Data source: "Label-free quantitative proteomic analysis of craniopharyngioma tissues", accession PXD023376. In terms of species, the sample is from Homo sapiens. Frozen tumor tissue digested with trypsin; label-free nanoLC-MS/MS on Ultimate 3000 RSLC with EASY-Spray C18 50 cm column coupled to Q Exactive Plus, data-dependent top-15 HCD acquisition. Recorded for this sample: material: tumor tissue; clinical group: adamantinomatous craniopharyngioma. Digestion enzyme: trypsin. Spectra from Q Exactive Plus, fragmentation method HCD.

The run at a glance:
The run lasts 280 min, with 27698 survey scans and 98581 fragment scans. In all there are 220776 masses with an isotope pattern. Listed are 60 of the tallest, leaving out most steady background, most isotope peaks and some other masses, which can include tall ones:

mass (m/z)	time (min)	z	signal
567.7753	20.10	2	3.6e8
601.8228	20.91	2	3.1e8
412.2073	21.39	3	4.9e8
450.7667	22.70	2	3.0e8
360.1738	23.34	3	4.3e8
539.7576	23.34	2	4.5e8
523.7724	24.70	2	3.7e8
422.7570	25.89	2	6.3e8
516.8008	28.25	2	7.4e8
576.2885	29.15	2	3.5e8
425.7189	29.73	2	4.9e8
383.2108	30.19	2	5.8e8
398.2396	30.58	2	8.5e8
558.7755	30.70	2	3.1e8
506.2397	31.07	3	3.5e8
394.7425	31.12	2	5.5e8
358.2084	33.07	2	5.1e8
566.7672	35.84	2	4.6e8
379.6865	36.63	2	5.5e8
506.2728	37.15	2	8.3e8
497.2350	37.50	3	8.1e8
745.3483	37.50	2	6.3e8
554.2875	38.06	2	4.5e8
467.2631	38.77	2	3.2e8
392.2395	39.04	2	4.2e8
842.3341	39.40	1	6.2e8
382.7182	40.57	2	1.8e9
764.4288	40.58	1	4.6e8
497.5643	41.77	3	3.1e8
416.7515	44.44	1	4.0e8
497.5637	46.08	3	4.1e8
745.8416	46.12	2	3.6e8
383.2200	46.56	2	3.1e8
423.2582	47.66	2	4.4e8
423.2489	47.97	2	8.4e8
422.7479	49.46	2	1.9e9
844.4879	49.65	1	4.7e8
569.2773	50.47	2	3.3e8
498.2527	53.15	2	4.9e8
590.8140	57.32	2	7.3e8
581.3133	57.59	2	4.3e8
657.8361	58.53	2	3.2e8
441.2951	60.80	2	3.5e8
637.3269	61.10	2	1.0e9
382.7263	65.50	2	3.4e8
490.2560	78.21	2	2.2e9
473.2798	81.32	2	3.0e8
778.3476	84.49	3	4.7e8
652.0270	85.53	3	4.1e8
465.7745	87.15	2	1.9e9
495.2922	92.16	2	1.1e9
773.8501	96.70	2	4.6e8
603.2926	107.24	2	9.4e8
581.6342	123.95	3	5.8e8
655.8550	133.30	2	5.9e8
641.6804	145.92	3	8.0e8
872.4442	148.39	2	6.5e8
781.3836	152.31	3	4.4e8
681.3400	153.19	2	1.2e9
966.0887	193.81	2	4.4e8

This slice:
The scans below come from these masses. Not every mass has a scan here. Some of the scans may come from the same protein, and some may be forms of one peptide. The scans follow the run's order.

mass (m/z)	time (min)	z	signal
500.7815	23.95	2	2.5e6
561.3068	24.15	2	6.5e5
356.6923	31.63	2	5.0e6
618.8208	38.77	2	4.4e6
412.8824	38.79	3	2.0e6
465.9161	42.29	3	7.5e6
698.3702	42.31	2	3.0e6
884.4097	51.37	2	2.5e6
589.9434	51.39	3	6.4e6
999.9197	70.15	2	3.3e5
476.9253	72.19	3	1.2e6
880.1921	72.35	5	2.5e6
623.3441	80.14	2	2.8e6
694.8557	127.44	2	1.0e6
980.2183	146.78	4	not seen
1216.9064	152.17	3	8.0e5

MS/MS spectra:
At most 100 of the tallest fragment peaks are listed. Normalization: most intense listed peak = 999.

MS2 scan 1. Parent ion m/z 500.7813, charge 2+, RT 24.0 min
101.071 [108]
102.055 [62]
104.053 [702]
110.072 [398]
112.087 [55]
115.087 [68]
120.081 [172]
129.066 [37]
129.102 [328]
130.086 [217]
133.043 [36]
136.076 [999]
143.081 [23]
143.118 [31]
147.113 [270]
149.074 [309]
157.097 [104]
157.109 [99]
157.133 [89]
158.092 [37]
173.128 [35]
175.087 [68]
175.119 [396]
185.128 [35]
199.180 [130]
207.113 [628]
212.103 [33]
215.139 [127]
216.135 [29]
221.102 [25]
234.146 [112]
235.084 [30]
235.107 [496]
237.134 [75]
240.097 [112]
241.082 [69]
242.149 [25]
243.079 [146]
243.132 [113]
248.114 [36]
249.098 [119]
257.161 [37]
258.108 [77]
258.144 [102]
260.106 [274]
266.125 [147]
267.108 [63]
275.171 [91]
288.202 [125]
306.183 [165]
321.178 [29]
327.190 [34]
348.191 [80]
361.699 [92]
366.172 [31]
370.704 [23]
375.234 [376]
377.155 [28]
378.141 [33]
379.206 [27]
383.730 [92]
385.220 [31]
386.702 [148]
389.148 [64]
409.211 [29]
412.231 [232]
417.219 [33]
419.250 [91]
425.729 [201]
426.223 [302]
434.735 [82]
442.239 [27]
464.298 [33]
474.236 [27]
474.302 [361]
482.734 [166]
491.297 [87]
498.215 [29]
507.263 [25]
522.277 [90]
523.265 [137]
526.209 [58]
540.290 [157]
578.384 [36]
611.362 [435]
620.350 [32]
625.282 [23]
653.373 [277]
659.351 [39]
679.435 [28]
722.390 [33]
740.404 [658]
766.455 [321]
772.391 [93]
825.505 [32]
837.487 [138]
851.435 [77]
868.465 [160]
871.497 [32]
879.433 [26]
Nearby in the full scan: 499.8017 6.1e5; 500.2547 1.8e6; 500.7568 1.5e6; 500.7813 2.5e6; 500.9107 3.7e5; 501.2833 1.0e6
Interpretation: YALIQHQK
Estimated probability: 99%
Peak assignments: Imm-Y (136.076) | a2 (207.113) | b2 (235.107) | Imm-H (110.072) | y1-H2O (129.102) | y6 (766.455) | y5 (653.373) | y1 (147.113) | y3 (412.231) | y1-NH3 (130.086) | y4 (540.290) | y7 (837.487) | y4-NH3 (523.265) | Imm-Q (101.071) | y2-NH3 (258.144) | y6 2+ (383.730) | y7 2+ (419.250) | y2 (275.171) | y4-H2O (522.277) | b3 (348.191) | y2-H2O (257.161) | y5 2+ (327.190) | internal IQH (379.206) | internal IQHQ (507.263)

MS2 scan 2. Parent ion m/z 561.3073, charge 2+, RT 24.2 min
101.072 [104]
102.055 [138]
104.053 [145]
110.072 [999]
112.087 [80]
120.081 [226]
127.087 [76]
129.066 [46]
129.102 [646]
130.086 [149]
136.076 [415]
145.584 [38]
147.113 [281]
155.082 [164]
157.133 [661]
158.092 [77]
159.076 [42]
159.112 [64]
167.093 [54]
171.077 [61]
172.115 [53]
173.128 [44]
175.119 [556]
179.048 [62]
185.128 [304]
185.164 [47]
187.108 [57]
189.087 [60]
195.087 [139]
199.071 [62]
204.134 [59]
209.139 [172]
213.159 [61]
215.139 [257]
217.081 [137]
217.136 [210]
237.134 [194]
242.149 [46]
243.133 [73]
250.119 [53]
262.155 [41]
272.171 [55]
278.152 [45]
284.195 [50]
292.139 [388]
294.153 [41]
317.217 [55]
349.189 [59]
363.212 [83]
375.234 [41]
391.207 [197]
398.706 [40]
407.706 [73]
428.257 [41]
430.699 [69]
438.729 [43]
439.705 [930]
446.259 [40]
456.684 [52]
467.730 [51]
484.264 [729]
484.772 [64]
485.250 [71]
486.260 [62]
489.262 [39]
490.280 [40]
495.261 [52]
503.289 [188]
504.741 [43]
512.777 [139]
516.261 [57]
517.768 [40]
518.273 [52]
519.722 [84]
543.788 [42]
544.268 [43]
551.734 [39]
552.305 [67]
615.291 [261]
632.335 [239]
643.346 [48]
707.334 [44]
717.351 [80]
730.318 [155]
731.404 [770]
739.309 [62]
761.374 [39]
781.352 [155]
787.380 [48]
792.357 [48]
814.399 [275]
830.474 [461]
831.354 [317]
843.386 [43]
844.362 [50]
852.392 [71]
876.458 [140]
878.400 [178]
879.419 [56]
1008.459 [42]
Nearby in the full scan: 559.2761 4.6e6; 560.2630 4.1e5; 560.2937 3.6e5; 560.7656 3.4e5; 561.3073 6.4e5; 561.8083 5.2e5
Interpretation: PGHVVEQLSR
Estimated probability: 99%
Peak assignments: Imm-H (110.072) | y6 (731.404) | y8 2+ (484.264) | y1 (175.119) | y7 (830.474) | b3 (292.139) | y5 (632.335) | b4 (391.207) | y4 (503.289) | b2 (155.082) | y9 2+ (512.777) | Imm-E (102.055) | Imm-Q (101.072) | a4 (363.212) | Imm-R-NH3 (112.087) | y1-NH3 (158.092) | a2 (127.087) | p-H2O 2+ (552.305) | y4-NH3 (486.260) | y2 (262.155) | y3 (375.234) | internal GHV (294.153) | b5 (490.280)

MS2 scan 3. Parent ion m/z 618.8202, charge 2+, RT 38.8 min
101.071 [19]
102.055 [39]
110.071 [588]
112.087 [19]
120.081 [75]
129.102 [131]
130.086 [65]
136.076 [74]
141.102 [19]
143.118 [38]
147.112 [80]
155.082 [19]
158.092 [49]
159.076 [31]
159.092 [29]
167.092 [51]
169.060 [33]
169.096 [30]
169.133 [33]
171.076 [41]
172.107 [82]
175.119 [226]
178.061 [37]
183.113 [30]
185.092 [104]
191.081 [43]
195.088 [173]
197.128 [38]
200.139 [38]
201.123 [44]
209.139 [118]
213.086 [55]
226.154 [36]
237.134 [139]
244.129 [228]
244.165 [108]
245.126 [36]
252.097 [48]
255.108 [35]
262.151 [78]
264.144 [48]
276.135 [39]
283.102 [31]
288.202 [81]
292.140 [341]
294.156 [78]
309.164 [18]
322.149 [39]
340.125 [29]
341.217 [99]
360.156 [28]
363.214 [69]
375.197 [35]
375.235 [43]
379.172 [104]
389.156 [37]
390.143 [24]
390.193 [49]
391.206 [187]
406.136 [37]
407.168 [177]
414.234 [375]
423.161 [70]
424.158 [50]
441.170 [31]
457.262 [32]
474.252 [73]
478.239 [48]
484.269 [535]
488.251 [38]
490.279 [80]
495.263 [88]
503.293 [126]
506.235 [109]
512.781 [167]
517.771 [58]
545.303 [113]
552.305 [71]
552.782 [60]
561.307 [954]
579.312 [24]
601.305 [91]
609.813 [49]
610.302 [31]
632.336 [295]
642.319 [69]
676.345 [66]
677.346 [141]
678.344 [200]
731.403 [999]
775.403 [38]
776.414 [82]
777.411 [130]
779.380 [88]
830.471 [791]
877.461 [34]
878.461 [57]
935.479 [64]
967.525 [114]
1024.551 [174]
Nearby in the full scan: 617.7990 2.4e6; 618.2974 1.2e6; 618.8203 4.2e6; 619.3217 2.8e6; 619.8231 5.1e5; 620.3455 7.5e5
Relative to scan 2, this peptide measures about 115.03 Da heavier. Shared peaks include that scan's y2, y3, y4, y5, y6, y7, y8 2+ and y9 2+. Moved by the same mass: scan 2's b3 to 407.168 (b4 here), b4 to 506.235 (b5 here).
Interpretation: DPGHVVEQLSR
Estimated probability: 99%
Peak assignments: y6 (731.403) | y10 2+ (561.307) | y7 (830.471) | Imm-H (110.071) | y8 2+ (484.269) | internal PGH (292.140) | y5 (632.336) | y1 (175.119) | internal PGHV (391.206) | b4 (407.168) | y9 (1024.551) | internal GH (195.088) | y9 2+ (512.781) | internal HV (237.134) | y4 (503.293) | internal HV-CO (209.139) | y8 (967.525) | b5 (506.235) | a4 (379.172) | a2 (185.092) | internal PGHVV (490.279) | y2 (262.151) | internal GHV (294.156) | y10-H2O 2+ (552.305) | b2 (213.086) | internal GH-CO (167.092) | y1-NH3 (158.092) | p-H2O 2+ (609.813) | a5 (478.239) | b3-H2O (252.097) | internal LS (201.123) | y3 (375.235) | Imm-E (102.055) | b9 2+ (488.251) | b4-H2O (389.156) | y2-NH3 (245.126) | p-NH3 2+ (610.302) | internal LS-H2O (183.113) | internal PG (155.082) | Imm-R-NH3 (112.087) | Imm-Q (101.071)

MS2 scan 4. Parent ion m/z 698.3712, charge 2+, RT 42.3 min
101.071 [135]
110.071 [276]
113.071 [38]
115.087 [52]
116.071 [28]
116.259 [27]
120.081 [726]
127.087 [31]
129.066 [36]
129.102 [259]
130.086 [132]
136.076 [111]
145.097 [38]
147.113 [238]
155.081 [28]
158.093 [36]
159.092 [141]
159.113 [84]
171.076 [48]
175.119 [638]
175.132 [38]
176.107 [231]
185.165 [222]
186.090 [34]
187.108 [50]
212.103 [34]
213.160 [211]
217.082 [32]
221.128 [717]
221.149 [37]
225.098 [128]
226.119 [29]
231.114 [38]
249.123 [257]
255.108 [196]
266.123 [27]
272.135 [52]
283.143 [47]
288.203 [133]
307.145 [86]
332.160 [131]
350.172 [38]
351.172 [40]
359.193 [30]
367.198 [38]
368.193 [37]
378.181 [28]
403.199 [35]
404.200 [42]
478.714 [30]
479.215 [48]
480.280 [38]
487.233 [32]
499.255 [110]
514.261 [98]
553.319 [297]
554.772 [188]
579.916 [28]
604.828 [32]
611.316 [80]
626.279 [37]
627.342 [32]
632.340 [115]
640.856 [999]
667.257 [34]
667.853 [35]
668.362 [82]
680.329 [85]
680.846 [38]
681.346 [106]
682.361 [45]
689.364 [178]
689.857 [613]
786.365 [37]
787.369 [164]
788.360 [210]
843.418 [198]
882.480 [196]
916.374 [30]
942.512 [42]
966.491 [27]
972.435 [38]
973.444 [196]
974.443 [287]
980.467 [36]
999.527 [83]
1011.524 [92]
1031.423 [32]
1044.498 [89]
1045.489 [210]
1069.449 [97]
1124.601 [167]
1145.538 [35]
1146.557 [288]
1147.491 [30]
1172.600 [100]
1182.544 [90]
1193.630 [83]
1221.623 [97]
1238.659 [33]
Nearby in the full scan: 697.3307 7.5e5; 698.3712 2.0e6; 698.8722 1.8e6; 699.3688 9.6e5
Interpretation: DRLESLEHQLR
Estimated probability: 99%
Peak assignments: y10 2+ (640.856) | y1 (175.119) | p-NH3 2+ (689.857) | y4 (553.319) | Imm-H (110.071) | b7 (843.418) | y7 (882.480) | b2-NH3 (255.108) | b9 2+ (554.772) | p-H2O 2+ (689.364) | y9 (1124.601) | Imm-Q (101.071) | y2 (288.203) | y10-NH3 2+ (632.340) | b4 (514.261) | b10 (1221.623) | y8 (1011.524) | a10 (1193.630) | b10 2+ (611.316) | b2 (272.135) | y5 (682.361) | b3-NH3 (368.193) | y1-NH3 (158.093)

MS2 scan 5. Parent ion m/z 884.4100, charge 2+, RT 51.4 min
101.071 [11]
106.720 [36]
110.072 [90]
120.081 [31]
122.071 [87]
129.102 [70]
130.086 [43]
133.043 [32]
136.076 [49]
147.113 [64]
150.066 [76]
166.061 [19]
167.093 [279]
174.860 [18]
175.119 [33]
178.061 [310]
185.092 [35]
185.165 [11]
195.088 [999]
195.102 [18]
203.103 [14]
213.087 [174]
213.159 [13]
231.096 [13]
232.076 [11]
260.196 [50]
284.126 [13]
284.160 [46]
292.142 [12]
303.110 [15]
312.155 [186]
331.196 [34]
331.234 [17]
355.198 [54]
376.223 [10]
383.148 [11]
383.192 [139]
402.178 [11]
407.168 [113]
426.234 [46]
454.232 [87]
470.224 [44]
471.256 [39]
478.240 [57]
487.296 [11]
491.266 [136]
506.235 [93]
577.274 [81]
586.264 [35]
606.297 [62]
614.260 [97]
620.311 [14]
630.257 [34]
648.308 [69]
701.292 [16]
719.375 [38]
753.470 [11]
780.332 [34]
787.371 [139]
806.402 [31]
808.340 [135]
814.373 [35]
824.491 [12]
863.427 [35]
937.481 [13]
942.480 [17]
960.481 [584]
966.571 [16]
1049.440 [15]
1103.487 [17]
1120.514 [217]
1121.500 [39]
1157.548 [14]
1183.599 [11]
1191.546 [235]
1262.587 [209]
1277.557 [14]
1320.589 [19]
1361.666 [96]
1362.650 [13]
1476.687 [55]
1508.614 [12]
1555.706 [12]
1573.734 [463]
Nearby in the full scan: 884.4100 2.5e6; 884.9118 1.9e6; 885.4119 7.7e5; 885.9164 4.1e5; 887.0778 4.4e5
Interpretation: GHPDVAAC(cam)PGSLDC(cam)ALK
Estimated probability: 99%
Peak assignments: b2 (195.088) | y9 (960.481) | y15 (1573.734) | a2 (167.093) | y11 (1191.546) | y10 (1120.514) | y12 (1262.587) | internal PDV (312.155) | internal PD (213.087) | internal PDVA (383.192) | y15 2+ (787.371) | y4 (491.266) | b8 (808.340) | b4 (407.168) | internal PDVAAC(cam) (614.260) | y13 (1361.666) | b5 (506.235) | Imm-H (110.072) | internal PDVAA (454.232) | b6 (577.274) | y1-H2O (129.102) | b7 (648.308) | y1 (147.113) | y5 (606.297) | a5 (478.240) | y14 (1476.687) | internal PGSL (355.198) | y2 (260.196) | internal PGSLD (470.224) | y1-NH3 (130.086) | y6 (719.375) | y8 (863.427) | internal PD-CO (185.092) | internal PGSLDC(cam) (630.257) | Imm-C(cam) (133.043) | y7 (806.402) | y9-H2O (942.480) | y3 (331.234) | y10-NH3 (1103.487) | b11 (1049.440) | internal AAC(cam) (303.110) | a7 (620.311) | b13 (1277.557) | y15-H2O (1555.706) | b15 (1508.614) | b3 (292.142) | internal VAAC(cam) (402.178) | internal AC(cam) (232.076)

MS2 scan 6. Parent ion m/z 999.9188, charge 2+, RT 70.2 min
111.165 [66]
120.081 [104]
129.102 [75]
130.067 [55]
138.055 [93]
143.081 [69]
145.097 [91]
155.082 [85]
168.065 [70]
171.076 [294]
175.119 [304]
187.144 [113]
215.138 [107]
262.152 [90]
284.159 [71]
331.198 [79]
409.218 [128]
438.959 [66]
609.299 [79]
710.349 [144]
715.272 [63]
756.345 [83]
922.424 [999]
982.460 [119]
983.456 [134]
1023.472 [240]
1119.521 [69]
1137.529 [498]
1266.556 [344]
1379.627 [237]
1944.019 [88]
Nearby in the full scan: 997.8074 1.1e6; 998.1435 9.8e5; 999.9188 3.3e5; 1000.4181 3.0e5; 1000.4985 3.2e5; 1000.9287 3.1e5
Interpretation: TADDGC(cam)LENTPDTAEFSR
Estimated probability: 99%
Peak assignments: y8 (922.424) | y10 (1137.529) | y11 (1266.556) | y1 (175.119) | y9 (1023.472) | y12 (1379.627) | y6 (710.349) | y3 (409.218) | Imm-F (120.081) | a2 (145.097) | y2 (262.152) | b2-H2O (155.082) | y5 (609.299) | y10-H2O (1119.521) | b7-H2O (715.272)

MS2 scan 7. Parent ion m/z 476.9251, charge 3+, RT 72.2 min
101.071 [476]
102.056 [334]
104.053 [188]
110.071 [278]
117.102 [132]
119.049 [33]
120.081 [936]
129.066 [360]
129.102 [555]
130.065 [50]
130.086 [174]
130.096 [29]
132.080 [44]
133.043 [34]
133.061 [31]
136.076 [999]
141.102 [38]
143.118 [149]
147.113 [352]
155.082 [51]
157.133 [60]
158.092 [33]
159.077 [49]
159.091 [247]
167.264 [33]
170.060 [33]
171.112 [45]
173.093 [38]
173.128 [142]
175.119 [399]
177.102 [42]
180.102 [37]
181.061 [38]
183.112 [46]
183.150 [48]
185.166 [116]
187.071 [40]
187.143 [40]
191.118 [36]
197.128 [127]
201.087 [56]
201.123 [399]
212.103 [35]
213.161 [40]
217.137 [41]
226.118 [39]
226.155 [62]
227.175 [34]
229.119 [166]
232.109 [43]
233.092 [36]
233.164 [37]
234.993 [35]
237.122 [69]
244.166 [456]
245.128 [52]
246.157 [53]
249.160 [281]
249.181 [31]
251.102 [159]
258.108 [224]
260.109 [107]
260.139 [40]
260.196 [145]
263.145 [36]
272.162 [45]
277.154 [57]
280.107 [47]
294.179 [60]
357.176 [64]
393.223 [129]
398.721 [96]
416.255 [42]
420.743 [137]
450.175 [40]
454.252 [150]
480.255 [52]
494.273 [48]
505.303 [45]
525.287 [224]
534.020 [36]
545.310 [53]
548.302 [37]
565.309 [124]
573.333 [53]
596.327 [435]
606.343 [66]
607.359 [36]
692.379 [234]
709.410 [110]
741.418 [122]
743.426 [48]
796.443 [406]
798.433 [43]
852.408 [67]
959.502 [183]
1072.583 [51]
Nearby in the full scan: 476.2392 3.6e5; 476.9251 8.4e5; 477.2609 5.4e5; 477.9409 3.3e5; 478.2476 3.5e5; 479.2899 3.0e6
Interpretation: GAEVLYSLAAAHAR
Estimated probability: 99%
Peak assignments: Imm-Y (136.076) | a2 (101.071) | y6 (596.327) | y8 (796.443) | y1 (175.119) | b2 (129.066) | Imm-E (102.056) | Imm-H (110.071) | y7-NH3 (692.379) | b3 (258.108) | y5 (525.287) | y9 (959.502) | y4 (454.252) | y7 (709.410) | y8 2+ (398.721) | b4 (357.176) | y2 (246.157) | y9 2+ (480.255) | y10 (1072.583) | internal SLA (272.162) | y5 2+ (263.145) | y1-NH3 (158.092)

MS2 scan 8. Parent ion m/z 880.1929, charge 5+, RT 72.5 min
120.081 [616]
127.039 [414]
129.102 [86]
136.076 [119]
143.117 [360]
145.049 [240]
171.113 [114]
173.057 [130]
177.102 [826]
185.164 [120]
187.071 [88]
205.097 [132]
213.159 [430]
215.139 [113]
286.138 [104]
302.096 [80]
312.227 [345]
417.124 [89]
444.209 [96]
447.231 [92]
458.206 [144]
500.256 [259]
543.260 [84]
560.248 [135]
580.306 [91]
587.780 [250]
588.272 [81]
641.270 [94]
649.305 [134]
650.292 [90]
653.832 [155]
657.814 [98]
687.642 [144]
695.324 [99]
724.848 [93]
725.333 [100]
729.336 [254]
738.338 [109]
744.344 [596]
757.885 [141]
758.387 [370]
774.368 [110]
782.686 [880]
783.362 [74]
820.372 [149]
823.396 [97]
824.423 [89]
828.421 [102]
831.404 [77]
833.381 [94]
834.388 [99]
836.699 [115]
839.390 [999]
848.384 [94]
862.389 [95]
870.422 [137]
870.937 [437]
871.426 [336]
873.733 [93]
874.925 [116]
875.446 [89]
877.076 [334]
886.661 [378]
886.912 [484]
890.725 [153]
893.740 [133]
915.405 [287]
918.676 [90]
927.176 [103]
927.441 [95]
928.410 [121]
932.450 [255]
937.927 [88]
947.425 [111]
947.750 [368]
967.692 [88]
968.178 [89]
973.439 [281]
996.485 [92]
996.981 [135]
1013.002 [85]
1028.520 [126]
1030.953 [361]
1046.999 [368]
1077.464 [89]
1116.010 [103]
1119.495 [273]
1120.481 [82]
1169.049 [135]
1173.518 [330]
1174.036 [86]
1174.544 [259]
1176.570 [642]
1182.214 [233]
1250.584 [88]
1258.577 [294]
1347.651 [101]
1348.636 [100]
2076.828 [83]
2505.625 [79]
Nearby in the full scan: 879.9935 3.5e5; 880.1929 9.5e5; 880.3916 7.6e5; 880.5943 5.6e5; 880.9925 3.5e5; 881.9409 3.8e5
Interpretation: GLDYENKDWC(cam)PELEELHYQAAWRNMQWDHC(cam)TSVSK selected as M+1
Estimated probability: 50%
Peak assignments: a2 (143.117) | y8-H2O (915.405) | y9 (1119.495) | b7 (820.372) | y8-H2O 2+ (458.206) | y9 2+ (560.248) | Imm-Y (136.076) | b2 (171.113) | b3 (286.138) | b10 2+ (641.270) | y20-H2O 2+ (1250.584) | y1-H2O (129.102)

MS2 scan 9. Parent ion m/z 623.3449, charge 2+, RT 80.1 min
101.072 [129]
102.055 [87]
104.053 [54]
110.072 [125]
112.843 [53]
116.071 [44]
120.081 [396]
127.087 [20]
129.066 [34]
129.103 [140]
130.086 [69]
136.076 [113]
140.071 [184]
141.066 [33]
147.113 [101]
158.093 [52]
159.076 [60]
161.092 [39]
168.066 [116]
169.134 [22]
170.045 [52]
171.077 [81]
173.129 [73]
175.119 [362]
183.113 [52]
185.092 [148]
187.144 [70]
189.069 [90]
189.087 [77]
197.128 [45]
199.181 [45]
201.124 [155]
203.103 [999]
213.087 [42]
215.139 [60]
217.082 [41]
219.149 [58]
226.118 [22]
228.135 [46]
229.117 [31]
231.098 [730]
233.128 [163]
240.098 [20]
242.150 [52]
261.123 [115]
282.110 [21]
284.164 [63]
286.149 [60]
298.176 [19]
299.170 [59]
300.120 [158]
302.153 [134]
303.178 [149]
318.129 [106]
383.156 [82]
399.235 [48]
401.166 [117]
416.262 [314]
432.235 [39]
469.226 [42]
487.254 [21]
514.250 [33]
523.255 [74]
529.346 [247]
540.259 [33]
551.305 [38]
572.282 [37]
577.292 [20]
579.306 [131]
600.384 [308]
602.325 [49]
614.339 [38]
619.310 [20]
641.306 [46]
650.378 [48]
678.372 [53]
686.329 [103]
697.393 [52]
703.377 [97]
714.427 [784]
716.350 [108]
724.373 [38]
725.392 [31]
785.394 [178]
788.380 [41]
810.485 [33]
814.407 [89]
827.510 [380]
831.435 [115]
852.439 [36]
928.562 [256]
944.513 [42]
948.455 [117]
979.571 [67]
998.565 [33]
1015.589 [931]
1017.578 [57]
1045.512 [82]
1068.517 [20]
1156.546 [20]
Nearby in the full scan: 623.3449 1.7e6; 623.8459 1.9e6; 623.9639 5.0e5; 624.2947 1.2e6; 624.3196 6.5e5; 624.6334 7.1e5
Interpretation: TESTLNALLQR
Estimated probability: 99%
Peak assignments: a2 (203.103) | y9 (1015.589) | y6 (714.427) | b2 (231.098) | y7 (827.510) | y1 (175.119) | y3 (416.262) | y5 (600.384) | y8 (928.562) | y4 (529.346) | b3-H2O (300.120) | y2 (303.178) | Imm-Q (101.072) | b4-H2O (401.166) | b3 (318.129) | Imm-E (102.055) | internal ST-H2O (171.077) | internal ST (189.087) | internal TL-CO (187.144) | y2-NH3 (286.149) | internal TL (215.139) | internal LNA (299.170) | y1-NH3 (158.093) | internal LQ (242.150) | y6-NH3 (697.393) | y3-NH3 (399.235) | internal LN (228.135) | internal TL-H2O (197.128) | b2-H2O (213.087) | internal ES (217.082) | internal ST-CO (161.092) | p-H2O 2+ (614.339) | y9-NH3 (998.565) | b5-H2O (514.250) | y7-NH3 (810.485)

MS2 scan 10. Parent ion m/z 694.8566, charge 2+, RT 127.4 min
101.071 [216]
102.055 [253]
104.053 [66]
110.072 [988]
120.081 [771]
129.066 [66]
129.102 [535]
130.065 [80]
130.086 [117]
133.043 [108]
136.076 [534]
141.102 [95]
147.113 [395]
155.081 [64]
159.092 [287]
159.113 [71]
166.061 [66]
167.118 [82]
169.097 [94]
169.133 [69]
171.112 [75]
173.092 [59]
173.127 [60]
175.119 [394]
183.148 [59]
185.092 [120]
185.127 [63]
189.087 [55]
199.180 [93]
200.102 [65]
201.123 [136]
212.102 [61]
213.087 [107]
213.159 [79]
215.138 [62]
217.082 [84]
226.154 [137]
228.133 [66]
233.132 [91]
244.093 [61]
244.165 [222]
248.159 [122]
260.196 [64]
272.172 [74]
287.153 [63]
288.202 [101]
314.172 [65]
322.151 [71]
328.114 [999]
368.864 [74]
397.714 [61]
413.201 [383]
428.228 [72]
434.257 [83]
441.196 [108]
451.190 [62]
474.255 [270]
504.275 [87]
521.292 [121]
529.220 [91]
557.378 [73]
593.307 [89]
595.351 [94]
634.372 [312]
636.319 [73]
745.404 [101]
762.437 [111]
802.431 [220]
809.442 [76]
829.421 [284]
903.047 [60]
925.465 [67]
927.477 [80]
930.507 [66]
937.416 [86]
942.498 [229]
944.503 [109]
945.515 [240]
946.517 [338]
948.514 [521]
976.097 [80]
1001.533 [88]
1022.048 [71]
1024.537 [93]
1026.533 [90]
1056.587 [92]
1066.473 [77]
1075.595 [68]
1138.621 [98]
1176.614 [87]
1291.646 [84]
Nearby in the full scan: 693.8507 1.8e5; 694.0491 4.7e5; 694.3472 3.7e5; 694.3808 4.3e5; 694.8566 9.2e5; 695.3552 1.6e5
Interpretation: PDDIWQLSSSLK
Estimated probability: 99%
Peak assignments: b3 (328.114) | y1-H2O (129.102) | y8 (948.514) | y1 (147.113) | a4 (413.201) | y6 (634.372) | Imm-W (159.092) | Imm-Q (101.071) | y5 (521.292) | a2 (185.092) | y1-NH3 (130.086) | y7 (762.437) | b4 (441.196) | b2 (213.087) | y7-NH3 (745.404) | y10 (1176.614) | y11 (1291.646) | y4 (434.257) | internal IWQ (428.228) | y8-H2O (930.507) | y2 (260.196)

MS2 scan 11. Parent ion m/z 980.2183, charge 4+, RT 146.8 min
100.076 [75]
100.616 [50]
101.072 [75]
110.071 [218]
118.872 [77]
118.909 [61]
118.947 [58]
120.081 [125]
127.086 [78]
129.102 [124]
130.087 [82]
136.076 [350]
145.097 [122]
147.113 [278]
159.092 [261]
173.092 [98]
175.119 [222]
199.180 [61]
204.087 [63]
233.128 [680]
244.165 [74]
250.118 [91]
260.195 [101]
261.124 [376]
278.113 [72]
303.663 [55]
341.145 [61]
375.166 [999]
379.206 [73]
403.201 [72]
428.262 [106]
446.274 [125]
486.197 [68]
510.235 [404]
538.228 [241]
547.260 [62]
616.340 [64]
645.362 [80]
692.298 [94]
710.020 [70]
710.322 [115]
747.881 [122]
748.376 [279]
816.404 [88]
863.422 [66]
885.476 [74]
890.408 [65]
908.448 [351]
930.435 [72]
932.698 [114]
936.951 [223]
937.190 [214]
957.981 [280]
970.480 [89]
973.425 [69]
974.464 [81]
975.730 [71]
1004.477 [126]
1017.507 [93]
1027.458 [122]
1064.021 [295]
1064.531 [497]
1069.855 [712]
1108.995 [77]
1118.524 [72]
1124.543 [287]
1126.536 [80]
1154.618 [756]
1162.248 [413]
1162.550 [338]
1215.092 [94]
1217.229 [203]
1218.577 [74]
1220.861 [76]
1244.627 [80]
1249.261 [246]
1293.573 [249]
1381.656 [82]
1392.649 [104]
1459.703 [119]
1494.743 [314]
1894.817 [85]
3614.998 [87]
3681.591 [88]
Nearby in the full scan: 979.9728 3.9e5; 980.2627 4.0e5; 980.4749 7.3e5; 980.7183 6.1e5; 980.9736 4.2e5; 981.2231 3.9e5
Interpretation: ATPYNYPVPVRDDGNMPDVPSHPQDPQGPSLEWLK selected as M+1
Estimated probability: 20%
Alternative assignments: ATPYNYPVPVRDDGN(deam)MPDVPSHPQDPQGPSLEWLK - 15%
Peak assignments (first sequence): internal PYN (375.166) | y10 (1154.618) | y29 3+ (1069.855) | y19 2+ isotope (1064.531) | y16 2+ (908.448) | Imm-Y (136.076) | y13 (1494.743) | y19 2+ (1064.021) | y17 2+ (957.981) | y1 (147.113) | Imm-W (159.092) | internal PYNY (538.228) | y33 4+ (936.951) | Imm-H (110.071) | y27 3+ (1004.477) | y3 (446.274) | y1-H2O (129.102) | a2 (145.097) | y13 2+ (747.881) | b6 (710.322) | y3-H2O (428.262) | y2 (260.195) | b2 (173.092) | y22 2+ (1215.092) | b6-H2O (692.298) | y14 2+ (816.404) | y1-NH3 (130.087) | Imm-Q (101.072) | p-NH3 4+ (975.730) | b5 (547.260) | internal PQD (341.145)

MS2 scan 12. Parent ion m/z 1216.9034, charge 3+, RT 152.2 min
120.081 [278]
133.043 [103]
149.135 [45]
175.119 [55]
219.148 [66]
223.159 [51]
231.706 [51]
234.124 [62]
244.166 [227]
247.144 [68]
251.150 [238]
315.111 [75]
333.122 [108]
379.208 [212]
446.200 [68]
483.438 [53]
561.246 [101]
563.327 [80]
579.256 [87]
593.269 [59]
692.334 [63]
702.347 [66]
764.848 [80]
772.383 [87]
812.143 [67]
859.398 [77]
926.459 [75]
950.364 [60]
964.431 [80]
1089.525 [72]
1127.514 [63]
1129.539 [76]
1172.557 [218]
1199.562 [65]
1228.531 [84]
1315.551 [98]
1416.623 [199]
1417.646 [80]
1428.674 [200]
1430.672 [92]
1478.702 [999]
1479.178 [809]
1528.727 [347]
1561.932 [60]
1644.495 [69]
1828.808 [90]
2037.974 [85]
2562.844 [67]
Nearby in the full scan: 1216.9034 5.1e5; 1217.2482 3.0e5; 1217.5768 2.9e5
Interpretation: FVC(cam)TALPPEAVHAGC(cam)PLPAMPMQGGAQSPEEELR selected as M+1
Estimated probability: 25%
Peak assignments: y28 2+ (1478.702) | y14 (1528.727) | Imm-F (120.081) | y11 (1172.557) | internal AVHA (379.208) | internal C(cam)TA (333.122) | Imm-C(cam) (133.043) | b5-H2O (561.246) | b5 (579.256) | y6 (772.383) | y19 (2037.974) | y14 2+ (764.848) | internal GC(cam)P (315.111) | b2 (247.144) | a2 (219.148) | b6 (692.334) | y1 (175.119)

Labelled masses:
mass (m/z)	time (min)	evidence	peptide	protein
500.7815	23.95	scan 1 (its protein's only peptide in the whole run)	YALIQHQK	CTCF (or a close relative) (rests on one peptide)
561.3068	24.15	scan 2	PGHVVEQLSR	NPTX2
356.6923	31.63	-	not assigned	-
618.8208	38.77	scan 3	DPGHVVEQLSR	NPTX2
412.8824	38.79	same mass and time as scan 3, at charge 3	DPGHVVEQLSR	NPTX2
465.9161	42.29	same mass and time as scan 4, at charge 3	DRLESLEHQLR	NPTX2
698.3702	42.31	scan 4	DRLESLEHQLR	NPTX2
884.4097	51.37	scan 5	GHPDVAAC(cam)PGSLDC(cam)ALK	NPDC1
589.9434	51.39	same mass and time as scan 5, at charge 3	GHPDVAAC(cam)PGSLDC(cam)ALK	NPDC1
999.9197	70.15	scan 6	TADDGC(cam)LENTPDTAEFSR	SCG5
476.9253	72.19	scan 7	GAEVLYSLAAAHAR	MAN2A2
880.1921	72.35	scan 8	GLDYENKDWC(cam)PELEELHYQAAWRNMQWDHC(cam)TSVSK selected as M+1 (uncertain)	ATM, if the peptide is right
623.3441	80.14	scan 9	TESTLNALLQR	NPTX2
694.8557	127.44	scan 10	PDDIWQLSSSLK	SPCS2
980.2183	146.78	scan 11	ATPYNYPVPVRDDGNMPDVPSHPQDPQGPSLEWLK selected as M+1 (only a guess)	NDUFA3, if the peptide is right
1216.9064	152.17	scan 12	FVC(cam)TALPPEAVHAGC(cam)PLPAMPMQGGAQSPEEELR selected as M+1 (only a guess)	NPTX2, if the peptide is right

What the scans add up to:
- Scans 2, 3, 4 and 9: 4 peptides of Neuronal pentraxin-2 (NPTX2, P47972). These scans cover residues 119-129, 136-146 and 198-208 of its 431 residues. Scan 12 may belong here too.